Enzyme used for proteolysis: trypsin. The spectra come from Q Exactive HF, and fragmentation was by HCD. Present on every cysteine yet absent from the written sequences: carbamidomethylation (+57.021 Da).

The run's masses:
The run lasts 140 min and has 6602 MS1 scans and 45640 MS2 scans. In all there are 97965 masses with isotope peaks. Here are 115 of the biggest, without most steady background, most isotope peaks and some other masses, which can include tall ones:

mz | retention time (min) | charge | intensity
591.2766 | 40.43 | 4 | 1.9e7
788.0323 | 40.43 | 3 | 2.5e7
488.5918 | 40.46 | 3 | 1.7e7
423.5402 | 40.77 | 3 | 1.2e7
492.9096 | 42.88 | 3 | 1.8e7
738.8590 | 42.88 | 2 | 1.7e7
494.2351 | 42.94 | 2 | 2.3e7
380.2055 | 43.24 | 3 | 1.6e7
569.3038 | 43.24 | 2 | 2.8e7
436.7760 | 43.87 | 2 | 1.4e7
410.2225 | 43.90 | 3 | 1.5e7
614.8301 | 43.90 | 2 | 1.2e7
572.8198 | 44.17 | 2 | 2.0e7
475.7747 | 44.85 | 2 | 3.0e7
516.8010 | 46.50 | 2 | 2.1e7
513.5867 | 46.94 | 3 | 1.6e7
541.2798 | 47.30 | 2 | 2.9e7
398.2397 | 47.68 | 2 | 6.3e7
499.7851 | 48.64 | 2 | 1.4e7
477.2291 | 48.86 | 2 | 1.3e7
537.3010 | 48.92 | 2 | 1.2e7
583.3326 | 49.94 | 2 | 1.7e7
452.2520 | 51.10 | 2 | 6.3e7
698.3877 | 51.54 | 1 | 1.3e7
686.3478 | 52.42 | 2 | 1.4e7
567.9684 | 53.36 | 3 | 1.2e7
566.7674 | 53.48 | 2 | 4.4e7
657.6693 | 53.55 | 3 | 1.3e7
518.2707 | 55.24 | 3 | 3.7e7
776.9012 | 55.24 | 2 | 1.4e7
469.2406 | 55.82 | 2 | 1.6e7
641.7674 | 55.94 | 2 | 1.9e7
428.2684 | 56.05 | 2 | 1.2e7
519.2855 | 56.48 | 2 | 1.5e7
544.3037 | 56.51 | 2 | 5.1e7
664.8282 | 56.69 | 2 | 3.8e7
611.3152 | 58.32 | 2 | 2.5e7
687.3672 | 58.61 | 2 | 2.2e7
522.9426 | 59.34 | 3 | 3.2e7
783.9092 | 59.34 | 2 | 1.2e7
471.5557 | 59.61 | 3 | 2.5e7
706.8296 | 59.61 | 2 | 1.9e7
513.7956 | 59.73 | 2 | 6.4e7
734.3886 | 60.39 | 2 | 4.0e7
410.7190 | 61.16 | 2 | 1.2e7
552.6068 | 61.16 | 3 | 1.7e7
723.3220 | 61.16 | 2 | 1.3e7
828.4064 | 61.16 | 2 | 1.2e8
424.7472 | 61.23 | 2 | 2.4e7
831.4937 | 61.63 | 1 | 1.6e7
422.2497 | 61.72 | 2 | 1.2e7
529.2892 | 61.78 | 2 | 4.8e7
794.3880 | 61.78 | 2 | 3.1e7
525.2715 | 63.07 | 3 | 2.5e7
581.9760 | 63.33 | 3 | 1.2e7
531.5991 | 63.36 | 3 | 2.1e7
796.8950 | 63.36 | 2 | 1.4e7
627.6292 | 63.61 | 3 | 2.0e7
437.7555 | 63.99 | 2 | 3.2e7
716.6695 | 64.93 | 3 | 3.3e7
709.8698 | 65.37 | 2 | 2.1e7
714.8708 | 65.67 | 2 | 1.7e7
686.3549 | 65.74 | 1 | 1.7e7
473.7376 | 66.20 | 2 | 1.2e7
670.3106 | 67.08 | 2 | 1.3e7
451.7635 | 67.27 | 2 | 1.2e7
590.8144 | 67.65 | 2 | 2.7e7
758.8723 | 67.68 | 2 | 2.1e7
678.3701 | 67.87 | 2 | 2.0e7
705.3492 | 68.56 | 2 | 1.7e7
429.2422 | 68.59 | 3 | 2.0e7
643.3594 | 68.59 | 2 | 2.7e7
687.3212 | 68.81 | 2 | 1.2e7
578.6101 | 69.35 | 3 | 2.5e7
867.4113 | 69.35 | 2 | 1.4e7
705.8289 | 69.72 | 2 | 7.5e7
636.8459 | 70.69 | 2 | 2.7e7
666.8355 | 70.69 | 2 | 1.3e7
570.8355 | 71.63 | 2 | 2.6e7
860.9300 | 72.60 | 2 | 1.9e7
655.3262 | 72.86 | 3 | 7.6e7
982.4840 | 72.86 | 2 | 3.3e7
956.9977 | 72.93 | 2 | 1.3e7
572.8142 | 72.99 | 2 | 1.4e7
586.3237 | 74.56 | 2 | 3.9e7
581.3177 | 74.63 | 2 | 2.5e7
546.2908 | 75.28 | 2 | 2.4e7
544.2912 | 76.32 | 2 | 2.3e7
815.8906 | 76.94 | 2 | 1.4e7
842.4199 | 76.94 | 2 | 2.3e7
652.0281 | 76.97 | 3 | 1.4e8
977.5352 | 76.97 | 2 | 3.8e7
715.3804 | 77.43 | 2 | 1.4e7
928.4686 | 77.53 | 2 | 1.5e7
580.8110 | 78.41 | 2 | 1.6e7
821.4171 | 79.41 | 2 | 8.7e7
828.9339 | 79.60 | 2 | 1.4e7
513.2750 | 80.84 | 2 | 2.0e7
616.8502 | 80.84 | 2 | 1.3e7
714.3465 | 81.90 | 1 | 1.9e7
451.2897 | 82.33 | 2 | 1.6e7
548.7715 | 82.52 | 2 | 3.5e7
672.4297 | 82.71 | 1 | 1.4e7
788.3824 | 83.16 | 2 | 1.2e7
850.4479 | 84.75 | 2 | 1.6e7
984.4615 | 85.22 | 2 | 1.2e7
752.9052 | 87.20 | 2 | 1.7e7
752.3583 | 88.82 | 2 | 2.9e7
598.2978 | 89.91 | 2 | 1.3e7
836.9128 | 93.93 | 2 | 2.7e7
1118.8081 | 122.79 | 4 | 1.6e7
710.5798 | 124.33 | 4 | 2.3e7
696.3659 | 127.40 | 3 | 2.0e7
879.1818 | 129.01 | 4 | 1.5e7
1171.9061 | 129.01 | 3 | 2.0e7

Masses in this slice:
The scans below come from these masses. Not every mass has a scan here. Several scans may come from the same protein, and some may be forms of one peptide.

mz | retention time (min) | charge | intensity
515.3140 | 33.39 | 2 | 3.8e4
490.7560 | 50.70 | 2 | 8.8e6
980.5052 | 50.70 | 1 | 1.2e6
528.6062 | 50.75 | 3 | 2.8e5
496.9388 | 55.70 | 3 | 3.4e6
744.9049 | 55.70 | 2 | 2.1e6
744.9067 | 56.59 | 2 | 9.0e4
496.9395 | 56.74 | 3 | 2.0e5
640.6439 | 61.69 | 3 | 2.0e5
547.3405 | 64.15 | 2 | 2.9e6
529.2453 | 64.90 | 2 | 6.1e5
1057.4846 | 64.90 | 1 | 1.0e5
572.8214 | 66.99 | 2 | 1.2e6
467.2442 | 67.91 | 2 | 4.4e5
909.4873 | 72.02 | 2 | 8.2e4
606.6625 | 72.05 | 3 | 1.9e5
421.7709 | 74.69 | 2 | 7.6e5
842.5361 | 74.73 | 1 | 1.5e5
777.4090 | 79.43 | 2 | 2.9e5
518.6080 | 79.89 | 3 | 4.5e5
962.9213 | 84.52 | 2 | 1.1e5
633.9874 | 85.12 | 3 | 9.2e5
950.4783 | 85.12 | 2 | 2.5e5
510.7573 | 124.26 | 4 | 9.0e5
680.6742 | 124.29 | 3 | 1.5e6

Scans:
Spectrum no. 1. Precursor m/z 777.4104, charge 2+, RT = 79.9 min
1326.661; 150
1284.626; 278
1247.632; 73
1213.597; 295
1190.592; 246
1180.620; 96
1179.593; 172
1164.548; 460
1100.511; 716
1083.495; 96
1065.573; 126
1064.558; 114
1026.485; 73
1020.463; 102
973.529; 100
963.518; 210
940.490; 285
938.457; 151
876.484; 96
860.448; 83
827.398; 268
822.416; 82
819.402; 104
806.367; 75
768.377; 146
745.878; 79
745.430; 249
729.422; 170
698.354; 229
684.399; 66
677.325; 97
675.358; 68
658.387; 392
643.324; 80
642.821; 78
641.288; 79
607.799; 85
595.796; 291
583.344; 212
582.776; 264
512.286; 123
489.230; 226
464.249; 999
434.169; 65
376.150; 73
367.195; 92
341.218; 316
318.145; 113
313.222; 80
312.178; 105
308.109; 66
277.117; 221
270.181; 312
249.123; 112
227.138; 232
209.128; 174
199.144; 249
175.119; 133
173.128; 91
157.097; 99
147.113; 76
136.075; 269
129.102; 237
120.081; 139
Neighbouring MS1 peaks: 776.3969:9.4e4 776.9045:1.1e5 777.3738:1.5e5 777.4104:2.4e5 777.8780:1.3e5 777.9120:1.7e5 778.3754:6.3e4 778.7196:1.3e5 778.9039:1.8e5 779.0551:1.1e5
Candidates, best first: not identified

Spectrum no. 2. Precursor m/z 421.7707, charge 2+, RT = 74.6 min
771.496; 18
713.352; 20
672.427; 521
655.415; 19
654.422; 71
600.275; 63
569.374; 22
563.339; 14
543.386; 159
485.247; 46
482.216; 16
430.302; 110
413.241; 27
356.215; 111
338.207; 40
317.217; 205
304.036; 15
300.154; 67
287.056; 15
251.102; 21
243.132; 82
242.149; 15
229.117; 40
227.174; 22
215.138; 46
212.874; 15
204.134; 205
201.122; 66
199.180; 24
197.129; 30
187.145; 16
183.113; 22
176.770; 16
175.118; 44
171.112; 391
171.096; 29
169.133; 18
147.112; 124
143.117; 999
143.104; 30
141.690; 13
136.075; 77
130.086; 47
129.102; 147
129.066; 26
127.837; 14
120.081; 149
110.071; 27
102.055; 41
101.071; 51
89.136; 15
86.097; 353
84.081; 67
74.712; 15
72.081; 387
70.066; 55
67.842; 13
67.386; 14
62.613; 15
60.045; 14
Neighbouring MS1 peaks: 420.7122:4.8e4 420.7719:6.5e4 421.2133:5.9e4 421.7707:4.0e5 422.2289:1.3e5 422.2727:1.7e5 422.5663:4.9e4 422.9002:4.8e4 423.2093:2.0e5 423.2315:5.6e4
Candidates, best first:
- AVELIAVK (0.99)
Peak identities:
771.496; 18 y(7)
713.352; 20 ?
672.427; 521 y(6)
655.415; 19 ?
654.422; 71 y(6)-18
600.275; 63 ?
569.374; 22 ?
563.339; 14 ?
543.386; 159 y(5)
485.247; 46 ?
482.216; 16 ?
430.302; 110 y(4)
413.241; 27 b(4)
356.215; 111 internal ELI
338.207; 40 internal ELI-18
317.217; 205 y(3)
304.036; 15 ?
300.154; 67 b(3)
287.056; 15 ?
251.102; 21 ?
243.132; 82 internal EL
242.149; 15 ?
229.117; 40 internal VE
227.174; 22 internal LI
215.138; 46 internal EL-28
212.874; 15 ?
204.134; 205 ?
201.122; 66 internal VE-28
199.180; 24 internal LI-28
197.129; 30 ?
187.145; 16 ?
183.113; 22 ?
176.770; 16 ?
175.118; 44 ?
171.112; 391 b(2)
171.096; 29 ?
169.133; 18 ?
147.112; 124 y(1)
143.117; 999 a(2)
143.104; 30 ?
141.690; 13 ?
136.075; 77 ?
130.086; 47 y(1)-17
129.102; 147 y(1)-18
129.066; 26 ?
127.837; 14 ?
120.081; 149 ?
110.071; 27 ?
102.055; 41 imm(E)
101.071; 51 ?
89.136; 15 ?
86.097; 353 imm(L/I)
84.081; 67 imm(K-17)
74.712; 15 ?
72.081; 387 imm(V)
70.066; 55 ?
67.842; 13 ?
67.386; 14 ?
62.613; 15 ?
60.045; 14 ?

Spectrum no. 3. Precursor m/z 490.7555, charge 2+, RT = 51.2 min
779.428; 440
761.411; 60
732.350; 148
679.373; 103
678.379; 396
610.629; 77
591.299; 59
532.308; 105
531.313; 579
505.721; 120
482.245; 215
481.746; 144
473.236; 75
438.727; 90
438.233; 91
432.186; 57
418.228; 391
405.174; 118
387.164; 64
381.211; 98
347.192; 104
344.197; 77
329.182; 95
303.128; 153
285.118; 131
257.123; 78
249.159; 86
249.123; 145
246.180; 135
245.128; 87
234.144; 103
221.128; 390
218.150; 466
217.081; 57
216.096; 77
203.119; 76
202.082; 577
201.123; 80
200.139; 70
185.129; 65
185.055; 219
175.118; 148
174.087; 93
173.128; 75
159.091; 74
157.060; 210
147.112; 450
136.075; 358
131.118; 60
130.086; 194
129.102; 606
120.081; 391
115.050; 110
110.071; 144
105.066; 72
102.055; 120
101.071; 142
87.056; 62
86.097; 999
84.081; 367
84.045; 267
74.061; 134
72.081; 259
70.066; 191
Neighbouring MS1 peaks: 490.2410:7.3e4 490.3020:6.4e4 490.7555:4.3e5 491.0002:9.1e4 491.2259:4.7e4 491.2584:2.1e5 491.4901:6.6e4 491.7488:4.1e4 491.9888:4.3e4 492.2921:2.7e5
Candidates, best first:
- SNTFIAEAK (0.99)
Peak identities:
779.428; 440 y(7)
761.411; 60 y(7)-18
732.350; 148 ?
679.373; 103 ?
678.379; 396 y(6)
610.629; 77 ?
591.299; 59 ?
532.308; 105 ?
531.313; 579 y(5)
505.721; 120 ?
482.245; 215 prec-17^2+
481.746; 144 prec-18^2+
473.236; 75 ?
438.727; 90 y(8)-17^2+
438.233; 91 y(8)-18^2+
432.186; 57 b(4)-18
418.228; 391 y(4)
405.174; 118 ?
387.164; 64 ?
381.211; 98 y(7)-18^2+
347.192; 104 y(3)
344.197; 77 ?
329.182; 95 y(3)-18
303.128; 153 b(3)
285.118; 131 b(3)-18
257.123; 78 ?
249.159; 86 ?
249.123; 145 internal TF
246.180; 135 ?
245.128; 87 ?
234.144; 103 ?
221.128; 390 internal TF-28
218.150; 466 y(2)
217.081; 57 ?
216.096; 77 internal NT
203.119; 76 ?
202.082; 577 b(2)
201.123; 80 y(2)-17
200.139; 70 y(2)-18
185.129; 65 internal IA
185.055; 219 b(2)-17
175.118; 148 ?
174.087; 93 a(2)
173.128; 75 ?
159.091; 74 ?
157.060; 210 ?
147.112; 450 y(1)
136.075; 358 ?
131.118; 60 ?
130.086; 194 y(1)-17
129.102; 606 y(1)-18
120.081; 391 imm(F)
115.050; 110 ?
110.071; 144 ?
105.066; 72 ?
102.055; 120 imm(E)
101.071; 142 ?
87.056; 62 imm(N)
86.097; 999 imm(L/I)
84.081; 367 imm(K-17)
84.045; 267 imm(E-18)
74.061; 134 imm(T)
72.081; 259 ?
70.066; 191 ?

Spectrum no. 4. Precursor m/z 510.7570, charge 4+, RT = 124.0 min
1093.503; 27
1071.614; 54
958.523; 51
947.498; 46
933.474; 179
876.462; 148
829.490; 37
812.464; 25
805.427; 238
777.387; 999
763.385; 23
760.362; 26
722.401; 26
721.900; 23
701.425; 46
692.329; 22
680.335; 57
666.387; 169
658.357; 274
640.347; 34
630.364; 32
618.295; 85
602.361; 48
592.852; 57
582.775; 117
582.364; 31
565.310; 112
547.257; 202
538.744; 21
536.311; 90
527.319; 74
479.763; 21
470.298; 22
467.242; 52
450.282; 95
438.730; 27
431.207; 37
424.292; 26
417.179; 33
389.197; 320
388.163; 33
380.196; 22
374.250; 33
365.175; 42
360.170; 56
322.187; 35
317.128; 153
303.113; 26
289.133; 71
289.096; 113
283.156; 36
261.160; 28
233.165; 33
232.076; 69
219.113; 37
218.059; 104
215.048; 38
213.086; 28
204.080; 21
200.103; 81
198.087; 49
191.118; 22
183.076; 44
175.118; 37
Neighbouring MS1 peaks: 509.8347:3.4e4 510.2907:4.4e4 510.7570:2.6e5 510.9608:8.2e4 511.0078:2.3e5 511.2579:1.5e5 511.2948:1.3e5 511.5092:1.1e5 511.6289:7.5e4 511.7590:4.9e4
Candidates, best first:
- KLLDGMFAACGVPDDKFR (0.65)
- KVLD[Methyl]GMFAACGVPDDKFR (0.20)
Peak identities, taking the likeliest candidate:
1093.503; 27 y(9)
1071.614; 54 ?
958.523; 51 ?
947.498; 46 b(9)
933.474; 179 y(8)
876.462; 148 b(8)
829.490; 37 ?
812.464; 25 ?
805.427; 238 b(7)
777.387; 999 y(6)
763.385; 23 ?
760.362; 26 y(6)-17
722.401; 26 ?
721.900; 23 ?
701.425; 46 ?
692.329; 22 ?
680.335; 57 y(5)
666.387; 169 ?
658.357; 274 b(6)
640.347; 34 b(6)-18
630.364; 32 a(6)
618.295; 85 y(11)^2+
602.361; 48 ?
592.852; 57 ?
582.775; 117 b(11)^2+
582.364; 31 ?
565.310; 112 y(4)
547.257; 202 y(9)^2+
538.744; 21 y(9)-17^2+
536.311; 90 ?
527.319; 74 b(5)
479.763; 21 ?
470.298; 22 b(4)
467.242; 52 y(8)^2+
450.282; 95 y(3)
438.730; 27 b(8)^2+
431.207; 37 ?
424.292; 26 ?
417.179; 33 internal LDGM
389.197; 320 y(6)^2+
388.163; 33 internal ACGV
380.196; 22 y(6)-18^2+
374.250; 33 ?
365.175; 42 y(9)^3+
360.170; 56 ?
322.187; 35 y(2)
317.128; 153 internal CGV
303.113; 26 internal AAC
289.133; 71 ?
289.096; 113 internal ACG
283.156; 36 y(4)^2+
261.160; 28 ?
233.165; 33 ?
232.076; 69 internal AC
219.113; 37 internal FA
218.059; 104 internal CG
215.048; 38 ?
213.086; 28 internal PD
204.080; 21 internal AC-28
200.103; 81 ?
198.087; 49 ?
191.118; 22 internal FA-28
183.076; 44 ?
175.118; 37 y(1)

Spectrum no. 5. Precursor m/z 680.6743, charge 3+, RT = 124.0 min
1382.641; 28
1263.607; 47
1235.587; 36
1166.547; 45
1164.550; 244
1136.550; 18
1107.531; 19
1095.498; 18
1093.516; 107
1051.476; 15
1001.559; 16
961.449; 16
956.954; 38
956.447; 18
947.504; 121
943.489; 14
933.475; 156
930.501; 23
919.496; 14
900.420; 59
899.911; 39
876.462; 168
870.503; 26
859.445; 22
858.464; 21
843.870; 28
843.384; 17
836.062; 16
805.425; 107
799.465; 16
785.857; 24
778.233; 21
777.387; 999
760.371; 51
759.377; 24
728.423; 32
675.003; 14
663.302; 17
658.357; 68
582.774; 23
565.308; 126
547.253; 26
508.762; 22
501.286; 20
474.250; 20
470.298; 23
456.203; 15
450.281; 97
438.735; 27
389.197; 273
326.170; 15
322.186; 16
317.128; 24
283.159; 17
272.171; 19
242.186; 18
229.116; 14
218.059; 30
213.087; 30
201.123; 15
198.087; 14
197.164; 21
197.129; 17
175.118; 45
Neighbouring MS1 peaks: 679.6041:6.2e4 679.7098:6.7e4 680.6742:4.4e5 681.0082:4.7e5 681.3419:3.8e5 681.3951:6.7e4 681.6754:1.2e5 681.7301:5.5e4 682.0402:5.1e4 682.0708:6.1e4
Candidates, best first:
- KLLDGMFAACGVPDDKFR (0.90)
Peak identities:
1382.641; 28 y(12)
1263.607; 47 b(12)
1235.587; 36 y(11)
1166.547; 45 ?
1164.550; 244 b(11)
1136.550; 18 a(11)
1107.531; 19 b(10)
1095.498; 18 ?
1093.516; 107 y(9)
1051.476; 15 ?
1001.559; 16 ?
961.449; 16 ?
956.954; 38 y(17)^2+ M+1
956.447; 18 y(17)^2+
947.504; 121 b(9)
943.489; 14 ?
933.475; 156 y(8)
930.501; 23 ?
919.496; 14 ?
900.420; 59 y(16)^2+ M+1
899.911; 39 y(16)^2+
876.462; 168 b(8)
870.503; 26 ?
859.445; 22 b(8)-17
858.464; 21 b(8)-18
843.870; 28 ?
843.384; 17 y(15)^2+
836.062; 16 ?
805.425; 107 b(7)
799.465; 16 ?
785.857; 24 y(14)^2+
778.233; 21 ?
777.387; 999 y(6)
760.371; 51 y(6)-17
759.377; 24 y(6)-18
728.423; 32 ?
675.003; 14 prec-17^3+
663.302; 17 y(5)-17
658.357; 68 b(6)
582.774; 23 b(11)^2+
565.308; 126 y(4)
547.253; 26 y(9)^2+
508.762; 22 ?
501.286; 20 ?
474.250; 20 b(9)^2+
470.298; 23 b(4)
456.203; 15 ?
450.281; 97 y(3)
438.735; 27 b(8)^2+
389.197; 273 y(6)^2+
326.170; 15 ?
322.186; 16 y(2)
317.128; 24 internal CGV
283.159; 17 y(4)^2+
272.171; 19 ?
242.186; 18 b(2)
229.116; 14 internal LD
218.059; 30 internal CG
213.087; 30 internal PD
201.123; 15 internal LD-28
198.087; 14 ?
197.164; 21 ?
197.129; 17 internal VP
175.118; 45 y(1)

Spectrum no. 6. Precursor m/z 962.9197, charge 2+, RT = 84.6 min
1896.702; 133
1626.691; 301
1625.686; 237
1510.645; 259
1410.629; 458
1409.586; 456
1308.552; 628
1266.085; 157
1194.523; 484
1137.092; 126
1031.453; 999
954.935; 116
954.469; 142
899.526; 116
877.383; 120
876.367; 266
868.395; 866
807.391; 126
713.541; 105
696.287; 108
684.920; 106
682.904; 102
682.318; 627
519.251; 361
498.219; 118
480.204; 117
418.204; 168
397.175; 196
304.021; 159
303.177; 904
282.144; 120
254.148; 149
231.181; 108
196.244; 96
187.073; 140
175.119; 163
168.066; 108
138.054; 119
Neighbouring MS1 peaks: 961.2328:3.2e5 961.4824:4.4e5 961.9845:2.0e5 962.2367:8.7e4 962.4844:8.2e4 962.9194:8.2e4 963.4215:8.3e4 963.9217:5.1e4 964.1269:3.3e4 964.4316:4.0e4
Candidates, best first:
- EGIDTTNYYWYTDQR (0.99)
Peak identities:
1896.702; 133 ?
1626.691; 301 y(12) M+1
1625.686; 237 y(12)
1510.645; 259 y(11)
1410.629; 458 ?
1409.586; 456 ?
1308.552; 628 y(9)
1266.085; 157 ?
1194.523; 484 y(8)
1137.092; 126 ?
1031.453; 999 y(7)
954.935; 116 ?
954.469; 142 ?
899.526; 116 ?
877.383; 120 ?
876.367; 266 b(8)-18
868.395; 866 y(6)
807.391; 126 ?
713.541; 105 ?
696.287; 108 ?
684.920; 106 ?
682.904; 102 ?
682.318; 627 y(5)
519.251; 361 y(4)
498.219; 118 b(5)-18
480.204; 117 internal TTNY
418.204; 168 y(3)
397.175; 196 b(4)-18
304.021; 159 ?
303.177; 904 y(2)
282.144; 120 b(3)-18
254.148; 149 ?
231.181; 108 ?
196.244; 96 ?
187.073; 140 b(2)
175.119; 163 y(1)
168.066; 108 ?
138.054; 119 ?

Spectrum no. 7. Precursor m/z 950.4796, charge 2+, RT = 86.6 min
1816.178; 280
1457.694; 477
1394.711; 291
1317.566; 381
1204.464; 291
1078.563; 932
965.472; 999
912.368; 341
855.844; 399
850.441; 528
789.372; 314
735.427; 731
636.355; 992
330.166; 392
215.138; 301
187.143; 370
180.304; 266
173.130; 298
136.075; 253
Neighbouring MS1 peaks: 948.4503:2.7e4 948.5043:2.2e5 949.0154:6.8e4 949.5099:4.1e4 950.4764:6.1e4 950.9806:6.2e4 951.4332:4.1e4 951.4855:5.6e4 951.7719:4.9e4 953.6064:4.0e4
Candidates, best first:
- TVELDTYLDDVPVQHR (0.90)
Peak identities:
1816.178; 280 ?
1457.694; 477 y(12)
1394.711; 291 ?
1317.566; 381 ?
1204.464; 291 ?
1078.563; 932 y(9)
965.472; 999 y(8)
912.368; 341 ?
855.844; 399 ?
850.441; 528 y(7)
789.372; 314 ?
735.427; 731 y(6)
636.355; 992 y(5)
330.166; 392 b(3)
215.138; 301 ?
187.143; 370 ?
180.304; 266 ?
173.130; 298 a(2)
136.075; 253 imm(Y)

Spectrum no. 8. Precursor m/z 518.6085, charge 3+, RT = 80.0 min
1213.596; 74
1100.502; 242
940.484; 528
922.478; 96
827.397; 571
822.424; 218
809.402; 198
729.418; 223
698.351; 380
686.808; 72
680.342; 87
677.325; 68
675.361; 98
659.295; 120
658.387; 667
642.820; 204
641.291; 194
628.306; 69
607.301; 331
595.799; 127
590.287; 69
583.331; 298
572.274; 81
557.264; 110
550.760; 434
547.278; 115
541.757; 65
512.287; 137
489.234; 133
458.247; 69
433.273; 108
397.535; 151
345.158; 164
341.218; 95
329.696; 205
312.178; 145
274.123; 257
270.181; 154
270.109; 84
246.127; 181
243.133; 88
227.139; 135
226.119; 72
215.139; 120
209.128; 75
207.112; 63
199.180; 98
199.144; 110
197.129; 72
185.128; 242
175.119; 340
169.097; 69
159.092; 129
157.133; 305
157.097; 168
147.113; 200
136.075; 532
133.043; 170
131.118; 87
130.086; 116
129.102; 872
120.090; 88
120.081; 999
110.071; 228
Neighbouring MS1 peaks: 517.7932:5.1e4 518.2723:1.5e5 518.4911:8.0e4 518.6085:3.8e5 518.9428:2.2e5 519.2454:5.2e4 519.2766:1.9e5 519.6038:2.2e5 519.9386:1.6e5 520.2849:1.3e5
Candidates, best first: not identified

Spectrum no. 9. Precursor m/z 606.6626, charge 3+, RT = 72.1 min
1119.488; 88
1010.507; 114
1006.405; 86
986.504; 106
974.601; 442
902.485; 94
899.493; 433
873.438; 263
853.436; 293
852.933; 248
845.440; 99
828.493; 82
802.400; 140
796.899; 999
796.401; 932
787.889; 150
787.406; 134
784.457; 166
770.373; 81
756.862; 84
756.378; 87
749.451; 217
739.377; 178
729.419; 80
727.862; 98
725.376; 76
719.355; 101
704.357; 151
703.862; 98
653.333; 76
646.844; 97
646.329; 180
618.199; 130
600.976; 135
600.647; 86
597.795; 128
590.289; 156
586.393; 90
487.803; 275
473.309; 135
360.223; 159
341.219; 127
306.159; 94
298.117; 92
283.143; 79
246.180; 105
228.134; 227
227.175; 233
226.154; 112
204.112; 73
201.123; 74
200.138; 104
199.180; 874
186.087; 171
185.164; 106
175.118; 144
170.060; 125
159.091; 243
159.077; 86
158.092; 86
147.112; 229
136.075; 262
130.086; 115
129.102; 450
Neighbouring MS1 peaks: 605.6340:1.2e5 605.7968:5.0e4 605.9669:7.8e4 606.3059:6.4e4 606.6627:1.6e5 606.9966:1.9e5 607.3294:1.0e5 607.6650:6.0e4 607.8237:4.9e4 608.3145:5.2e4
Candidates, best first:
- IINADSDDPKYIINVK (0.99)
Peak identities:
1119.488; 88 ?
1010.507; 114 ?
1006.405; 86 ?
986.504; 106 ?
974.601; 442 y(8)
902.485; 94 ?
899.493; 433 ?
873.438; 263 ?
853.436; 293 y(15)^2+ M+1
852.933; 248 y(15)^2+
845.440; 99 ?
828.493; 82 ?
802.400; 140 ?
796.899; 999 y(14)^2+ M+1
796.401; 932 y(14)^2+
787.889; 150 y(14)-17^2+
787.406; 134 ?
784.457; 166 ?
770.373; 81 ?
756.862; 84 ?
756.378; 87 ?
749.451; 217 y(6)
739.377; 178 y(13)^2+
729.419; 80 ?
727.862; 98 ?
725.376; 76 ?
719.355; 101 ?
704.357; 151 ?
703.862; 98 y(12)^2+
653.333; 76 ?
646.844; 97 ?
646.329; 180 ?
618.199; 130 ?
600.976; 135 prec-17^3+
600.647; 86 prec-18^3+
597.795; 128 ?
590.289; 156 ?
586.393; 90 y(5)
487.803; 275 y(8)^2+
473.309; 135 y(4)
360.223; 159 y(3)
341.219; 127 b(3)
306.159; 94 ?
298.117; 92 ?
283.143; 79 ?
246.180; 105 y(2)
228.134; 227 internal IN
227.175; 233 b(2)
226.154; 112 internal PK
204.112; 73 ?
201.123; 74 ?
200.138; 104 internal IN-28
199.180; 874 a(2)
186.087; 171 internal NA
185.164; 106 ?
175.118; 144 ?
170.060; 125 ?
159.091; 243 ?
159.077; 86 ?
158.092; 86 internal NA-28
147.112; 229 y(1)
136.075; 262 imm(Y)
130.086; 115 y(1)-17
129.102; 450 y(1)-18

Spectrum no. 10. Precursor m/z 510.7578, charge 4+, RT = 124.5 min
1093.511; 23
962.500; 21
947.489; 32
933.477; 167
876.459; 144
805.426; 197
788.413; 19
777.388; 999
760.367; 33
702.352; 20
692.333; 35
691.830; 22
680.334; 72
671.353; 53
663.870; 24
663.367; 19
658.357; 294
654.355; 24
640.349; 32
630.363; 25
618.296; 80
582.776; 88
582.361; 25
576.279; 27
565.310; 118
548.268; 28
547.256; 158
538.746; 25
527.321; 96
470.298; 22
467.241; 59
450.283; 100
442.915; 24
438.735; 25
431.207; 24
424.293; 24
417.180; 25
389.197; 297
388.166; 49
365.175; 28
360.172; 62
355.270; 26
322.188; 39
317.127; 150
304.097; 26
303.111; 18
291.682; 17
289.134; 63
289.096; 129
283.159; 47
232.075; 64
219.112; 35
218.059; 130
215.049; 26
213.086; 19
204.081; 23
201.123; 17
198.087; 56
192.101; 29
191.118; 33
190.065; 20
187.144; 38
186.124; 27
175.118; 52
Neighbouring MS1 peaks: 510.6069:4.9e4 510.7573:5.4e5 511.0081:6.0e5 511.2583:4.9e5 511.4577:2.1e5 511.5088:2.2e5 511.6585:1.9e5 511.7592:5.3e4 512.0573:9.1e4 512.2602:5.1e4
The same neutral mass as scan 5, in a different charge state and at about the same time. Recurring here: that scan's y(3), y(4), y(4)^2+, y(6), y(6)^2+, y(8), y(9) and y(9)^2+.
Candidates, best first:
- KLLDGMFAACGVPDDKFR (0.80)
Peak identities:
1093.511; 23 y(9)
962.500; 21 ?
947.489; 32 b(9)
933.477; 167 y(8)
876.459; 144 b(8)
805.426; 197 b(7)
788.413; 19 ?
777.388; 999 y(6)
760.367; 33 y(6)-17
702.352; 20 ?
692.333; 35 y(12)^2+ M+1
691.830; 22 y(12)^2+
680.334; 72 y(5)
671.353; 53 ?
663.870; 24 ?
663.367; 19 ?
658.357; 294 b(6)
654.355; 24 ?
640.349; 32 b(6)-18
630.363; 25 a(6)
618.296; 80 y(11)^2+
582.776; 88 b(11)^2+
582.361; 25 ?
576.279; 27 ?
565.310; 118 y(4)
548.268; 28 ?
547.256; 158 y(9)^2+
538.746; 25 y(9)-17^2+
527.321; 96 b(5)
470.298; 22 b(4)
467.241; 59 y(8)^2+
450.283; 100 y(3)
442.915; 24 ?
438.735; 25 b(8)^2+
431.207; 24 ?
424.293; 24 ?
417.180; 25 internal LDGM
389.197; 297 y(6)^2+
388.166; 49 internal ACGV
365.175; 28 y(9)^3+
360.172; 62 ?
355.270; 26 b(3)
322.188; 39 y(2)
317.127; 150 internal CGV
304.097; 26 internal DGM
303.111; 18 internal AAC
291.682; 17 ?
289.134; 63 ?
289.096; 129 internal ACG
283.159; 47 y(4)^2+
232.075; 64 internal AC
219.112; 35 internal FA
218.059; 130 internal CG
215.049; 26 ?
213.086; 19 internal PD
204.081; 23 internal AC-28
201.123; 17 ?
198.087; 56 ?
192.101; 29 ?
191.118; 33 internal FA-28
190.065; 20 internal CG-28
187.144; 38 ?
186.124; 27 ?
175.118; 52 y(1)

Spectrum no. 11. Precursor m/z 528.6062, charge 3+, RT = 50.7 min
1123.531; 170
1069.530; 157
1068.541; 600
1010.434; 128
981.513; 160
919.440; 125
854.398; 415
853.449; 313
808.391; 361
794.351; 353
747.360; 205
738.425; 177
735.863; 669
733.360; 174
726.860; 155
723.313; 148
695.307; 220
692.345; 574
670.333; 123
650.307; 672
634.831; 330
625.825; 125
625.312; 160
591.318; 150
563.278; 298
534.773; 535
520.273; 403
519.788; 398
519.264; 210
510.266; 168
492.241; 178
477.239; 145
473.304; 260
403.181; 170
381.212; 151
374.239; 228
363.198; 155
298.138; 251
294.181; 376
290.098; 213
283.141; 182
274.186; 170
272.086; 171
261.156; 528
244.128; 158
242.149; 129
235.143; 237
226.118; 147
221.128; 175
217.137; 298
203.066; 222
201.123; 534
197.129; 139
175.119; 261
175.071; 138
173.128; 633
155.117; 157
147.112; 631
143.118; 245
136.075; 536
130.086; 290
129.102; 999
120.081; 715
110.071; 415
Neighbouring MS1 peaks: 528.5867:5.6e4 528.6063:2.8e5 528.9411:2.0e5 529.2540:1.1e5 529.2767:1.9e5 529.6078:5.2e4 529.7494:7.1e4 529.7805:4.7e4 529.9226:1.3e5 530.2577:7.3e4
Candidates, best first:
- LSDSLSQDQHVINK (0.99)
Peak identities:
1123.531; 170 ?
1069.530; 157 ?
1068.541; 600 y(9)
1010.434; 128 ?
981.513; 160 y(8)
919.440; 125 ?
854.398; 415 ?
853.449; 313 y(7)
808.391; 361 ?
794.351; 353 ?
747.360; 205 ?
738.425; 177 y(6)
735.863; 669 y(13)^2+
733.360; 174 ?
726.860; 155 y(13)-18^2+
723.313; 148 ?
695.307; 220 ?
692.345; 574 y(12)^2+
670.333; 123 ?
650.307; 672 ?
634.831; 330 y(11)^2+
625.825; 125 y(11)-18^2+
625.312; 160 ?
591.318; 150 y(10)^2+
563.278; 298 ?
534.773; 535 y(9)^2+
520.273; 403 ?
519.788; 398 ?
519.264; 210 ?
510.266; 168 ?
492.241; 178 ?
477.239; 145 ?
473.304; 260 y(4)
403.181; 170 b(4)
381.212; 151 ?
374.239; 228 y(3)
363.198; 155 ?
298.138; 251 b(3)-18
294.181; 376 ?
290.098; 213 internal SDS
283.141; 182 ?
274.186; 170 ?
272.086; 171 internal SDS-18
261.156; 528 y(2)
244.128; 158 y(2)-17
242.149; 129 ?
235.143; 237 ?
226.118; 147 ?
221.128; 175 ?
217.137; 298 ?
203.066; 222 internal SD
201.123; 534 b(2)
197.129; 139 ?
175.119; 261 ?
175.071; 138 internal SD-28
173.128; 633 a(2)
155.117; 157 ?
147.112; 631 y(1)
143.118; 245 ?
136.075; 536 ?
130.086; 290 y(1)-17
129.102; 999 y(1)-18
120.081; 715 ?
110.071; 415 imm(H)

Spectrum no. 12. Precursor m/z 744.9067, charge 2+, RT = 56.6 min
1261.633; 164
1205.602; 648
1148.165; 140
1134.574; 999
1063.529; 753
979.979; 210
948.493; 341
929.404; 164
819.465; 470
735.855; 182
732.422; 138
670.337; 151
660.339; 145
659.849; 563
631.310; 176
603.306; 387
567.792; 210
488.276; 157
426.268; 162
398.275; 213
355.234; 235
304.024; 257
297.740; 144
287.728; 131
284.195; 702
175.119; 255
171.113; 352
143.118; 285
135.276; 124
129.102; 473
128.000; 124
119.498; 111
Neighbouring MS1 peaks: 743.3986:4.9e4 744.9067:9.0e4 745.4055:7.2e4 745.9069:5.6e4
Candidates, best first:
- GILAADESTGTIGKR (0.90)
Peak identities:
1261.633; 164 ?
1205.602; 648 y(12)
1148.165; 140 ?
1134.574; 999 y(11)
1063.529; 753 y(10)
979.979; 210 ?
948.493; 341 y(9)
929.404; 164 ?
819.465; 470 y(8)
735.855; 182 ?
732.422; 138 y(7)
670.337; 151 b(7)
660.339; 145 ?
659.849; 563 y(13)^2+
631.310; 176 ?
603.306; 387 y(12)^2+
567.792; 210 y(11)^2+
488.276; 157 ?
426.268; 162 b(5)
398.275; 213 a(5)
355.234; 235 b(4)
304.024; 257 ?
297.740; 144 ?
287.728; 131 ?
284.195; 702 b(3)
175.119; 255 y(1)
171.113; 352 b(2)
143.118; 285 a(2)
135.276; 124 ?
129.102; 473 ?
128.000; 124 ?
119.498; 111 ?

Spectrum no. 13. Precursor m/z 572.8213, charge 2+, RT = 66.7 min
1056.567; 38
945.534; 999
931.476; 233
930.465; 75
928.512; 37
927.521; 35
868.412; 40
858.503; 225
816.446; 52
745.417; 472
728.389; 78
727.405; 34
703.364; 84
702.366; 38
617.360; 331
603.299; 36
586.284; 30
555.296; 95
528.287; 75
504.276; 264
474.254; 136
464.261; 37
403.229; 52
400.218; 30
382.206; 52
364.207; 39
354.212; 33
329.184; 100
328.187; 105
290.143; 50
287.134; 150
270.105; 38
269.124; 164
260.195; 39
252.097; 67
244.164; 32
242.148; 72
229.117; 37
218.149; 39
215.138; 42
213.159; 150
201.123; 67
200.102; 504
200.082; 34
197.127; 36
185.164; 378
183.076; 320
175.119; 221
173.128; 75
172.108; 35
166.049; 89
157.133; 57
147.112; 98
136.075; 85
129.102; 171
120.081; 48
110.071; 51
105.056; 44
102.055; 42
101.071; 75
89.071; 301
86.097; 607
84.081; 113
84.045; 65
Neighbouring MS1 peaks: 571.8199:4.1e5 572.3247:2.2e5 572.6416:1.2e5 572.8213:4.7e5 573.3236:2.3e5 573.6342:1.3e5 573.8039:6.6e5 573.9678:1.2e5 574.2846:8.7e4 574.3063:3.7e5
Candidates, best first:
- AQSLQLTIDR (0.99)
Peak identities:
1056.567; 38 y(9)-17
945.534; 999 y(8)
931.476; 233 ?
930.465; 75 ?
928.512; 37 y(8)-17
927.521; 35 y(8)-18
868.412; 40 ?
858.503; 225 y(7)
816.446; 52 ?
745.417; 472 y(6)
728.389; 78 y(6)-17
727.405; 34 y(6)-18
703.364; 84 ?
702.366; 38 ?
617.360; 331 y(5)
603.299; 36 ?
586.284; 30 ?
555.296; 95 ?
528.287; 75 ?
504.276; 264 y(4)
474.254; 136 ?
464.261; 37 y(8)-18^2+
403.229; 52 y(3)
400.218; 30 b(4)
382.206; 52 b(4)-18
364.207; 39 y(6)-18^2+
354.212; 33 ?
329.184; 100 internal QSL
328.187; 105 ?
290.143; 50 y(2)
287.134; 150 b(3)
270.105; 38 b(3)-17
269.124; 164 b(3)-18
260.195; 39 ?
252.097; 67 ?
244.164; 32 ?
242.148; 72 internal LQ
229.117; 37 internal ID
218.149; 39 ?
215.138; 42 internal LT
213.159; 150 ?
201.123; 67 internal SL
200.102; 504 b(2)
200.082; 34 ?
197.127; 36 internal LT-18
185.164; 378 ?
183.076; 320 b(2)-17
175.119; 221 y(1)
173.128; 75 internal SL-28
172.108; 35 a(2)
166.049; 89 ?
157.133; 57 ?
147.112; 98 ?
136.075; 85 ?
129.102; 171 ?
120.081; 48 ?
110.071; 51 ?
105.056; 44 ?
102.055; 42 ?
101.071; 75 imm(Q)
89.071; 301 ?
86.097; 607 imm(L/I)
84.081; 113 ?
84.045; 65 imm(Q-17)
Probable second peptide in the scan: LVDIVEPTEK (2+, m/z 571.82): 147.112 -> y(1) | 213.159 -> b(2) | 328.187 -> b(3) | 474.254 -> y(4) | 603.299 -> y(5) | 702.366 -> y(6)

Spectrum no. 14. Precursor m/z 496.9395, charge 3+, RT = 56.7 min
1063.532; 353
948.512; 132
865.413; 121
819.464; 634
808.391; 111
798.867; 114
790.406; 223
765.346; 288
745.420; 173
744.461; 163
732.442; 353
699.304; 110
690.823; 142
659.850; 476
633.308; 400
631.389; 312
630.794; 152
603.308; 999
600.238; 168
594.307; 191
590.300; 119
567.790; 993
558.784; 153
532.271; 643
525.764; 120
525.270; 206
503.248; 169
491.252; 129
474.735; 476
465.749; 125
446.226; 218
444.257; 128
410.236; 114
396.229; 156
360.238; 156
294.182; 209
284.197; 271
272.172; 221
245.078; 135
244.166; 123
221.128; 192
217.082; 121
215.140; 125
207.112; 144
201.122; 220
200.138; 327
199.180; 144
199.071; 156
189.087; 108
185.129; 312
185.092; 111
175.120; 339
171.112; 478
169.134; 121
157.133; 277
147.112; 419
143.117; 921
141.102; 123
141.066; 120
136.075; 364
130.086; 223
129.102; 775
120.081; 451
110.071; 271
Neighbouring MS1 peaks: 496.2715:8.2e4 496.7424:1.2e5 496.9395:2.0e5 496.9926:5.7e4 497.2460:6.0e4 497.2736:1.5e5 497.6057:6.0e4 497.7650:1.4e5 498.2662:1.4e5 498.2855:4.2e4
Same neutral mass as scan 12, in a different charge state and at about the same time. Shared peaks include that scan's b(3), y(1), y(8), y(9), y(10), y(11)^2+, y(12)^2+ and y(13)^2+.
Candidates, best first:
- GILAADESTGTIGKR (0.90)
Peak identities:
1063.532; 353 y(10)
948.512; 132 y(9)
865.413; 121 ?
819.464; 634 y(8)
808.391; 111 ?
798.867; 114 ?
790.406; 223 ?
765.346; 288 ?
745.420; 173 ?
744.461; 163 ?
732.442; 353 y(7)
699.304; 110 ?
690.823; 142 ?
659.850; 476 y(13)^2+
633.308; 400 ?
631.389; 312 y(6)
630.794; 152 ?
603.308; 999 y(12)^2+
600.238; 168 ?
594.307; 191 y(12)-18^2+
590.300; 119 ?
567.790; 993 y(11)^2+
558.784; 153 y(11)-18^2+
532.271; 643 y(10)^2+
525.764; 120 ?
525.270; 206 ?
503.248; 169 ?
491.252; 129 ?
474.735; 476 ?
465.749; 125 y(9)-18^2+
446.226; 218 ?
444.257; 128 ?
410.236; 114 y(8)^2+
396.229; 156 ?
360.238; 156 y(3)
294.182; 209 ?
284.197; 271 b(3)
272.172; 221 ?
245.078; 135 internal DE
244.166; 123 ?
221.128; 192 ?
217.082; 121 internal ES
215.140; 125 internal TI
207.112; 144 ?
201.122; 220 ?
200.138; 327 ?
199.180; 144 ?
199.071; 156 internal ES-18
189.087; 108 internal ST
185.129; 312 internal LA
185.092; 111 ?
175.120; 339 y(1)
171.112; 478 b(2)
169.134; 121 ?
157.133; 277 internal LA-28
147.112; 419 ?
143.117; 921 a(2)
141.102; 123 ?
141.066; 120 ?
136.075; 364 ?
130.086; 223 ?
129.102; 775 ?
120.081; 451 ?
110.071; 271 ?

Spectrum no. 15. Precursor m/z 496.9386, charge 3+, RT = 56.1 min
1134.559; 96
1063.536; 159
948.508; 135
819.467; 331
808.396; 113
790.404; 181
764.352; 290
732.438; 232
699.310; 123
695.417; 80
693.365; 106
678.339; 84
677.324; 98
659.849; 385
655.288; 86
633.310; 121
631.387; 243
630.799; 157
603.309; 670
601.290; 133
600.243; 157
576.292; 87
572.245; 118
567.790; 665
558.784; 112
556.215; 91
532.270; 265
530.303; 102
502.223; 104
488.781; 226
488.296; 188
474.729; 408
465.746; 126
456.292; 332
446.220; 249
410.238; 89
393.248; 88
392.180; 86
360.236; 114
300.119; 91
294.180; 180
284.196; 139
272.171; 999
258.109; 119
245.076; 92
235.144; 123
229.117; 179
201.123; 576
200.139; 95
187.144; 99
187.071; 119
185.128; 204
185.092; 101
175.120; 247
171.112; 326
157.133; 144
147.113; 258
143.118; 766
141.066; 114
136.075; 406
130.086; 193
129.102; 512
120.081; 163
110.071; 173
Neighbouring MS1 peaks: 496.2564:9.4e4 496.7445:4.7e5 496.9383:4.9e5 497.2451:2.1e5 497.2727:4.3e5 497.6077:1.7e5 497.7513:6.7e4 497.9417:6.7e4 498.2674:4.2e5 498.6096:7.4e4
Same precursor as scan 14. Recurring here: that scan's y(8), y(8)^2+, y(9), y(10), y(10)^2+, y(11)^2+, y(12)^2+ and y(13)^2+.
Candidates, best first:
- GILAADESTGTIGKR (0.90)
Peak identities:
1134.559; 96 ?
1063.536; 159 y(10)
948.508; 135 y(9)
819.467; 331 y(8)
808.396; 113 ?
790.404; 181 ?
764.352; 290 ?
732.438; 232 y(7)
699.310; 123 ?
695.417; 80 ?
693.365; 106 ?
678.339; 84 ?
677.324; 98 ?
659.849; 385 y(13)^2+
655.288; 86 ?
633.310; 121 ?
631.387; 243 y(6)
630.799; 157 ?
603.309; 670 y(12)^2+
601.290; 133 ?
600.243; 157 ?
576.292; 87 ?
572.245; 118 ?
567.790; 665 y(11)^2+
558.784; 112 y(11)-18^2+
556.215; 91 ?
532.270; 265 y(10)^2+
530.303; 102 ?
502.223; 104 ?
488.781; 226 ?
488.296; 188 ?
474.729; 408 ?
465.746; 126 ?
456.292; 332 y(4)-17
446.220; 249 ?
410.238; 89 y(8)^2+
393.248; 88 ?
392.180; 86 ?
360.236; 114 y(3)
300.119; 91 ?
294.180; 180 ?
284.196; 139 b(3)
272.171; 999 ?
258.109; 119 internal AAD
245.076; 92 ?
235.144; 123 ?
229.117; 179 ?
201.123; 576 ?
200.139; 95 ?
187.144; 99 ?
187.071; 119 ?
185.128; 204 ?
185.092; 101 ?
175.120; 247 y(1)
171.112; 326 b(2)
157.133; 144 ?
147.113; 258 ?
143.118; 766 a(2)
141.066; 114 ?
136.075; 406 ?
130.086; 193 ?
129.102; 512 ?
120.081; 163 ?
110.071; 173 ?

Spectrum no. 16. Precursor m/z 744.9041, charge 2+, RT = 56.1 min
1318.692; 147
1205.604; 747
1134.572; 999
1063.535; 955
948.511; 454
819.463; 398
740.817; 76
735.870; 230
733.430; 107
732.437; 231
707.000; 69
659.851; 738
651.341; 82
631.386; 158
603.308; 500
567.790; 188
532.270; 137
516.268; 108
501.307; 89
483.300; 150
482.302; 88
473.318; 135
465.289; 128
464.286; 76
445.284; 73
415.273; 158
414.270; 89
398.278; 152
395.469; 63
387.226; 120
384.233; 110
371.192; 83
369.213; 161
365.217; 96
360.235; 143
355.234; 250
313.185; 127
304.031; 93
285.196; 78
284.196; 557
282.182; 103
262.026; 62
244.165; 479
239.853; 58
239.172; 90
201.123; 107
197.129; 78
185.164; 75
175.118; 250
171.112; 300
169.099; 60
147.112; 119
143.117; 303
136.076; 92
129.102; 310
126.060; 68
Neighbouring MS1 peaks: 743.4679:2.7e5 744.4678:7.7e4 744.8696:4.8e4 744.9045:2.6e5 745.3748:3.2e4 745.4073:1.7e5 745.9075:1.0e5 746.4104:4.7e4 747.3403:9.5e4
Candidates, best first: not identified

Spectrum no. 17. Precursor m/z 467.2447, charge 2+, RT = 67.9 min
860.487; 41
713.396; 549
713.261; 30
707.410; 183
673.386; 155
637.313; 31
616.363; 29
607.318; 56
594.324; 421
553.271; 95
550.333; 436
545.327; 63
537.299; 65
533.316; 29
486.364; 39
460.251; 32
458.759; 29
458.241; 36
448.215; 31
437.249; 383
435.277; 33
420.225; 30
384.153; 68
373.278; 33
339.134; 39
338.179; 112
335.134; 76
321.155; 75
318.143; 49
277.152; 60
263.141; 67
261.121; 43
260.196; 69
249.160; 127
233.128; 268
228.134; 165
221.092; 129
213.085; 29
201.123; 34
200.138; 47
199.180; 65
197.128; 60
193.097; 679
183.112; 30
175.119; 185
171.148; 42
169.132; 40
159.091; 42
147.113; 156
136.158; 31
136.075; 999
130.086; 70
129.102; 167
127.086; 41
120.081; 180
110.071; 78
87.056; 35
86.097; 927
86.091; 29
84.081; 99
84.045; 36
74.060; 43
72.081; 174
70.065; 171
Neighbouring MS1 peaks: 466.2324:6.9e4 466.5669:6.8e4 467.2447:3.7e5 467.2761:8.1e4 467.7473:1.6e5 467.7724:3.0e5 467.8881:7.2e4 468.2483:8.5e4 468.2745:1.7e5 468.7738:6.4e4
Candidates, best first:
- GYYLVYR (0.95)
Peak identities:
860.487; 41 ?
713.396; 549 y(5)
713.261; 30 ?
707.410; 183 ?
673.386; 155 ?
637.313; 31 ?
616.363; 29 ?
607.318; 56 ?
594.324; 421 ?
553.271; 95 ?
550.333; 436 y(4)
545.327; 63 ?
537.299; 65 ?
533.316; 29 ?
486.364; 39 ?
460.251; 32 ?
458.759; 29 ?
458.241; 36 prec-18^2+
448.215; 31 ?
437.249; 383 y(3)
435.277; 33 ?
420.225; 30 y(3)-17
384.153; 68 b(3)
373.278; 33 ?
339.134; 39 ?
338.179; 112 y(2)
335.134; 76 ?
321.155; 75 y(2)-17
318.143; 49 ?
277.152; 60 internal YL
263.141; 67 internal VY
261.121; 43 ?
260.196; 69 ?
249.160; 127 internal YL-28
233.128; 268 ?
228.134; 165 ?
221.092; 129 b(2)
213.085; 29 ?
201.123; 34 ?
200.138; 47 ?
199.180; 65 ?
197.128; 60 ?
193.097; 679 a(2)
183.112; 30 ?
175.119; 185 y(1)
171.148; 42 ?
169.132; 40 ?
159.091; 42 ?
147.113; 156 ?
136.158; 31 ?
136.075; 999 imm(Y)
130.086; 70 ?
129.102; 167 ?
127.086; 41 ?
120.081; 180 ?
110.071; 78 ?
87.056; 35 ?
86.097; 927 imm(L/I)
86.091; 29 ?
84.081; 99 ?
84.045; 36 ?
74.060; 43 ?
72.081; 174 imm(V)
70.065; 171 ?

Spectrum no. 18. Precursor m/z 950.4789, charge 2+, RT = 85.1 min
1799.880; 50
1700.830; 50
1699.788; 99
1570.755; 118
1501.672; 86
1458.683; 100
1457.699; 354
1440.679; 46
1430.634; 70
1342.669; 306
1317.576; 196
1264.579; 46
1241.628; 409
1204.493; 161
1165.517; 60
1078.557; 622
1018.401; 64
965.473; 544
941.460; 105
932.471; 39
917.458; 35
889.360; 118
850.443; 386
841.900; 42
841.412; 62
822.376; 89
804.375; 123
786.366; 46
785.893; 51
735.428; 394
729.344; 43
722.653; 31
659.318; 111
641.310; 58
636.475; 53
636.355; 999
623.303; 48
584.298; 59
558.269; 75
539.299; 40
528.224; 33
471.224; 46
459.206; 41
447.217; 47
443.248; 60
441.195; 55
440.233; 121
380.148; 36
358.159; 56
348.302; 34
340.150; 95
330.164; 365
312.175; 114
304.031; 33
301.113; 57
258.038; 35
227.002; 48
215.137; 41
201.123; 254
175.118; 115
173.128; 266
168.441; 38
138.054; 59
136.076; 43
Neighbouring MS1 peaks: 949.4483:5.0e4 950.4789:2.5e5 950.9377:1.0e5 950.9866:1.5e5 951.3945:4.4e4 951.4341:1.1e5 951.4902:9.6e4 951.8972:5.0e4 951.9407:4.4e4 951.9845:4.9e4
The same precursor as scan 7, but 2 min earlier. Recurring here: scan 7's b(3), y(5), y(6), y(7), y(8), y(9) and y(12).
Candidates, best first:
- TVELDTYLDDVPVQHR (0.99)
Peak identities:
1799.880; 50 ?
1700.830; 50 ?
1699.788; 99 y(14)
1570.755; 118 y(13)
1501.672; 86 ?
1458.683; 100 ?
1457.699; 354 y(12)
1440.679; 46 y(12)-17
1430.634; 70 ?
1342.669; 306 y(11)
1317.576; 196 ?
1264.579; 46 b(11)
1241.628; 409 y(10)
1204.493; 161 ?
1165.517; 60 b(10)
1078.557; 622 y(9)
1018.401; 64 ?
965.473; 544 y(8)
941.460; 105 prec-18^2+
932.471; 39 ?
917.458; 35 b(8)-18
889.360; 118 ?
850.443; 386 y(7)
841.900; 42 y(14)-17^2+
841.412; 62 y(14)-18^2+
822.376; 89 b(7)
804.375; 123 b(7)-18
786.366; 46 ?
785.893; 51 y(13)^2+
735.428; 394 y(6)
729.344; 43 y(12)^2+
722.653; 31 ?
659.318; 111 b(6)
641.310; 58 b(6)-18
636.475; 53 ?
636.355; 999 y(5)
623.303; 48 ?
584.298; 59 ?
558.269; 75 b(5)
539.299; 40 y(4)
528.224; 33 ?
471.224; 46 ?
459.206; 41 internal ELDT
447.217; 47 ?
443.248; 60 b(4)
441.195; 55 ?
440.233; 121 y(3)
380.148; 36 ?
358.159; 56 internal ELD
348.302; 34 ?
340.150; 95 internal ELD-18
330.164; 365 b(3)
312.175; 114 y(2)
304.031; 33 ?
301.113; 57 ?
258.038; 35 ?
227.002; 48 ?
215.137; 41 ?
201.123; 254 b(2)
175.118; 115 y(1)
173.128; 266 a(2)
168.441; 38 ?
138.054; 59 ?
136.076; 43 imm(Y)
Probable second peptide in the scan: GDQVAIIWEGDNPDESR (2+, m/z 950.94): 301.113 -> b(3) | 584.298 -> b(6) | 889.360 -> y(8) | 1018.401 -> y(9) | 1501.672 -> y(13)

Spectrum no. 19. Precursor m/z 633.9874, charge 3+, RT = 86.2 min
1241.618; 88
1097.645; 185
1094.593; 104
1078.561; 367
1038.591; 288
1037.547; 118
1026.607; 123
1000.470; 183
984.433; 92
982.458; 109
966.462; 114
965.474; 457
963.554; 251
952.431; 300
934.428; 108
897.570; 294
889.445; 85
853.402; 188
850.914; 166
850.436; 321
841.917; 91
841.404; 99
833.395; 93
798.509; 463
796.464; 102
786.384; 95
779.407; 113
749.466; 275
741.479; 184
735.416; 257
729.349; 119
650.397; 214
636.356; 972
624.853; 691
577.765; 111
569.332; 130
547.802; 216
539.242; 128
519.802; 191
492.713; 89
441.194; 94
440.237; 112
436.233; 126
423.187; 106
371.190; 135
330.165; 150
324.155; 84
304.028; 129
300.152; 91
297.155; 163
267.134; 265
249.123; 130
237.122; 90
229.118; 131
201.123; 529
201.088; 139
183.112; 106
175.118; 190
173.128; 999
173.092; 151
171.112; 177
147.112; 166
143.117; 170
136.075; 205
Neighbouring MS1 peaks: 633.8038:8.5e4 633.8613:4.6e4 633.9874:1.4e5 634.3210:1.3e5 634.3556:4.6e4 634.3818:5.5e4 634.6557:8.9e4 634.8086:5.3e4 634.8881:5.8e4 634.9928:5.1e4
The same neutral mass as scan 18, in a different charge state. The peaks in common include scan 18's y(3), y(5), y(6), y(7), y(8), y(9), y(10) and y(12)^2+.
Candidates, best first:
- TVELDTYLDDVPVQHR (0.99)
Peak identities:
1241.618; 88 y(10)
1097.645; 185 ?
1094.593; 104 ?
1078.561; 367 y(9)
1038.591; 288 ?
1037.547; 118 ?
1026.607; 123 ?
1000.470; 183 ?
984.433; 92 ?
982.458; 109 ?
966.462; 114 ?
965.474; 457 y(8)
963.554; 251 ?
952.431; 300 ?
934.428; 108 ?
897.570; 294 ?
889.445; 85 ?
853.402; 188 ?
850.914; 166 ?
850.436; 321 y(7)
841.917; 91 y(14)-17^2+
841.404; 99 y(14)-18^2+
833.395; 93 ?
798.509; 463 ?
796.464; 102 ?
786.384; 95 ?
779.407; 113 ?
749.466; 275 ?
741.479; 184 ?
735.416; 257 y(6)
729.349; 119 y(12)^2+
650.397; 214 ?
636.356; 972 y(5)
624.853; 691 ?
577.765; 111 ?
569.332; 130 ?
547.802; 216 ?
539.242; 128 ?
519.802; 191 ?
492.713; 89 ?
441.194; 94 ?
440.237; 112 y(3)
436.233; 126 ?
423.187; 106 ?
371.190; 135 ?
330.165; 150 b(3)
324.155; 84 ?
304.028; 129 ?
300.152; 91 ?
297.155; 163 ?
267.134; 265 ?
249.123; 130 ?
237.122; 90 ?
229.118; 131 ?
201.123; 529 b(2)
201.088; 139 ?
183.112; 106 b(2)-18
175.118; 190 y(1)
173.128; 999 a(2)
173.092; 151 ?
171.112; 177 ?
147.112; 166 ?
143.117; 170 ?
136.075; 205 imm(Y)

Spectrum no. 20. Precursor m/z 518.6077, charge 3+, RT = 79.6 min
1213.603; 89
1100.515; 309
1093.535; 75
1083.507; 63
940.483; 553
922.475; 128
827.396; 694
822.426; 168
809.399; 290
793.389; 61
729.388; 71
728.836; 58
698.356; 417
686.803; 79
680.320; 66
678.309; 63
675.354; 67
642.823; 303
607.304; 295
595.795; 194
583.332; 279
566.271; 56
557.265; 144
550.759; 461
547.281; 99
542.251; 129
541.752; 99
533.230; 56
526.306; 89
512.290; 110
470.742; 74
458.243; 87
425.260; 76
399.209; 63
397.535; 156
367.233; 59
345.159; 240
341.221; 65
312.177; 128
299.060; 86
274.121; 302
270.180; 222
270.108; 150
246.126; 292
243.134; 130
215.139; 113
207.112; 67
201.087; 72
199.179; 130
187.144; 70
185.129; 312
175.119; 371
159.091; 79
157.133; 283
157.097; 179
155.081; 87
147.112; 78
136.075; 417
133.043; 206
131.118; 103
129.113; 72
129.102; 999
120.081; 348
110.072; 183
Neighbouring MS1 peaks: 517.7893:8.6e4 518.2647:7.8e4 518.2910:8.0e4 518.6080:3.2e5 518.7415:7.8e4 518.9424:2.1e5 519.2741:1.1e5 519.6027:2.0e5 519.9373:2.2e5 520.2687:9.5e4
Candidates, best first: unassigned

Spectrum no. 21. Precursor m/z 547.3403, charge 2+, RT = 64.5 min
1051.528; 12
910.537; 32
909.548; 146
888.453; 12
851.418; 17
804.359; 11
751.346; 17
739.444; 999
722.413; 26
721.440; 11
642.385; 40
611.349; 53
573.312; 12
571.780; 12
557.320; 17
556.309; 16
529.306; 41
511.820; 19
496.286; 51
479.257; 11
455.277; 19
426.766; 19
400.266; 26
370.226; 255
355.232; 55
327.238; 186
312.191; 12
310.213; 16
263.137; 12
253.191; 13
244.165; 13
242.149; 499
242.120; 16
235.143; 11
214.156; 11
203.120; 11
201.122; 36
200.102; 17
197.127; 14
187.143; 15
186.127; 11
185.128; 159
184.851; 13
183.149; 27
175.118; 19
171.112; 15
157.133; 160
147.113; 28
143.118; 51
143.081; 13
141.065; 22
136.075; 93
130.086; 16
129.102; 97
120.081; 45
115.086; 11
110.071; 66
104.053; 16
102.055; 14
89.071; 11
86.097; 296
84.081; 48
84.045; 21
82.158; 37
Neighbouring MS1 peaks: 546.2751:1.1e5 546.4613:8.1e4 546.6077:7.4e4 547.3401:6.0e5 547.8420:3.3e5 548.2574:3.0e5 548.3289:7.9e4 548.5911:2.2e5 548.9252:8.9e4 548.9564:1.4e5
Candidates, best first:
- ALGLPIERPK (0.99)
Peak identities:
1051.528; 12 ?
910.537; 32 ?
909.548; 146 y(8)
888.453; 12 ?
851.418; 17 ?
804.359; 11 ?
751.346; 17 ?
739.444; 999 y(6)
722.413; 26 y(6)-17
721.440; 11 y(6)-18
642.385; 40 y(5)
611.349; 53 ?
573.312; 12 ?
571.780; 12 ?
557.320; 17 ?
556.309; 16 ?
529.306; 41 y(4)
511.820; 19 y(9)^2+
496.286; 51 internal PIER
479.257; 11 ?
455.277; 19 y(8)^2+
426.766; 19 y(7)^2+
400.266; 26 y(3)
370.226; 255 y(6)^2+
355.232; 55 b(4)
327.238; 186 a(4)
312.191; 12 ?
310.213; 16 ?
263.137; 12 ?
253.191; 13 ?
244.165; 13 y(2)
242.149; 499 b(3)
242.120; 16 ?
235.143; 11 ?
214.156; 11 a(3)
203.120; 11 ?
201.122; 36 ?
200.102; 17 ?
197.127; 14 ?
187.143; 15 ?
186.127; 11 ?
185.128; 159 b(2)
184.851; 13 ?
183.149; 27 ?
175.118; 19 ?
171.112; 15 internal LG
157.133; 160 a(2)
147.113; 28 y(1)
143.118; 51 internal LG-28
143.081; 13 ?
141.065; 22 ?
136.075; 93 ?
130.086; 16 y(1)-17
129.102; 97 y(1)-18
120.081; 45 ?
115.086; 11 ?
110.071; 66 ?
104.053; 16 ?
102.055; 14 imm(E)
89.071; 11 ?
86.097; 296 imm(L/I)
84.081; 48 imm(K-17)
84.045; 21 imm(E-18)
82.158; 37 ?

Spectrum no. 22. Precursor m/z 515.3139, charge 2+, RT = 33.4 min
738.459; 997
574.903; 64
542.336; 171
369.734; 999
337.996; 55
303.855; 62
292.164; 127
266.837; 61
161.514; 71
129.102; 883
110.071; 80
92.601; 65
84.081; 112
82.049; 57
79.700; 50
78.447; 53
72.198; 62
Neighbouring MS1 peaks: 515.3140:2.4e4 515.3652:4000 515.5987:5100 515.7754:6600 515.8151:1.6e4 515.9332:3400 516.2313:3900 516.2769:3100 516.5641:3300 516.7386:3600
Candidates, best first: unidentified

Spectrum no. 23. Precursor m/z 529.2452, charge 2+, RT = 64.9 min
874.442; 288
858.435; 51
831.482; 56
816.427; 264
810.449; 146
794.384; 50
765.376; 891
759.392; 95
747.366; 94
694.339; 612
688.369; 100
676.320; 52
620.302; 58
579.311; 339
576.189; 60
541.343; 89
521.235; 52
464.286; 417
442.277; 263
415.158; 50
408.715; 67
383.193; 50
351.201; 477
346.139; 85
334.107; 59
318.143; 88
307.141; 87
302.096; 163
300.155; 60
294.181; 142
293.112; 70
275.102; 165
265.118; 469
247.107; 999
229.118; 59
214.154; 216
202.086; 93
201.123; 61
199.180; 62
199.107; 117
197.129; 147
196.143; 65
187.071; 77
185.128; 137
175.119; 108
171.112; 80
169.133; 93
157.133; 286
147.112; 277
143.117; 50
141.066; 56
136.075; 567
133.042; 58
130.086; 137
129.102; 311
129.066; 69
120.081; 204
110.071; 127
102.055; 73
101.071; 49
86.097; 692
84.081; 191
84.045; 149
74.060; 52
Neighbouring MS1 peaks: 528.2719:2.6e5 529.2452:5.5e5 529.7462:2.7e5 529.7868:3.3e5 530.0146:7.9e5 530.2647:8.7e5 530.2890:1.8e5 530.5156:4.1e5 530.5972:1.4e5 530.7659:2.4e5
Candidates, best first:
- EYADDIGFK (0.99)
Peak identities:
874.442; 288 ?
858.435; 51 ?
831.482; 56 ?
816.427; 264 ?
810.449; 146 ?
794.384; 50 ?
765.376; 891 y(7)
759.392; 95 ?
747.366; 94 y(7)-18
694.339; 612 y(6)
688.369; 100 ?
676.320; 52 ?
620.302; 58 ?
579.311; 339 y(5)
576.189; 60 b(5)-18
541.343; 89 ?
521.235; 52 ?
464.286; 417 y(4)
442.277; 263 ?
415.158; 50 ?
408.715; 67 ?
383.193; 50 y(7)^2+
351.201; 477 y(3)
346.139; 85 b(3)-18
334.107; 59 ?
318.143; 88 ?
307.141; 87 ?
302.096; 163 internal ADD
300.155; 60 ?
294.181; 142 y(2)
293.112; 70 b(2)
275.102; 165 b(2)-18
265.118; 469 a(2)
247.107; 999 ?
229.118; 59 internal DI
214.154; 216 ?
202.086; 93 ?
201.123; 61 internal DI-28
199.180; 62 ?
199.107; 117 ?
197.129; 147 ?
196.143; 65 ?
187.071; 77 internal AD
185.128; 137 ?
175.119; 108 ?
171.112; 80 internal IG
169.133; 93 ?
157.133; 286 ?
147.112; 277 y(1)
143.117; 50 internal IG-28
141.066; 56 ?
136.075; 567 imm(Y)
133.042; 58 ?
130.086; 137 y(1)-17
129.102; 311 y(1)-18
129.066; 69 ?
120.081; 204 imm(F)
110.071; 127 ?
102.055; 73 a(1)
101.071; 49 ?
86.097; 692 imm(L/I)
84.081; 191 imm(K-17)
84.045; 149 imm(E-18)
74.060; 52 ?

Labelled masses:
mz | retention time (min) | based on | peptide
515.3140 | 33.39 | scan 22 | unlabelled
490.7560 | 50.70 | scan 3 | SNTFIAEAK
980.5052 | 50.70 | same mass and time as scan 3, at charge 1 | SNTFIAEAK
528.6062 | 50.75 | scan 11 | LSDSLSQDQHVINK
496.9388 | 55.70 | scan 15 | GILAADESTGTIGKR
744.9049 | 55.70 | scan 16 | unlabelled
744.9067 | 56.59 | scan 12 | GILAADESTGTIGKR
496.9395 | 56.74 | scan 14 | GILAADESTGTIGKR
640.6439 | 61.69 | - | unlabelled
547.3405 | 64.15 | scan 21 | ALGLPIERPK
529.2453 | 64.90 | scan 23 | EYADDIGFK
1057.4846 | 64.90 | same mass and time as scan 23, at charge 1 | EYADDIGFK
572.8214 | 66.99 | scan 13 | AQSLQLTIDR
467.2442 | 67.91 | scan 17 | GYYLVYR
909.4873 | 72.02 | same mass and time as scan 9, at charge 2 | IINADSDDPKYIINVK
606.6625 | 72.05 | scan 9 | IINADSDDPKYIINVK
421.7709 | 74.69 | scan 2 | AVELIAVK
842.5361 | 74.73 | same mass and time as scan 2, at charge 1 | AVELIAVK
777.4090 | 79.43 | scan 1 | unlabelled
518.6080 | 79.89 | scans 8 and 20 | unlabelled
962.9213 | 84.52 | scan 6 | EGIDTTNYYWYTDQR
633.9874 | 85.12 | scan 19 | TVELDTYLDDVPVQHR
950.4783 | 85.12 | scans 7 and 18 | TVELDTYLDDVPVQHR
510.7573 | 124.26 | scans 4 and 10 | KLLDGMFAACGVPDDKFR (uncertain)
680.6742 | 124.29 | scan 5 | KLLDGMFAACGVPDDKFR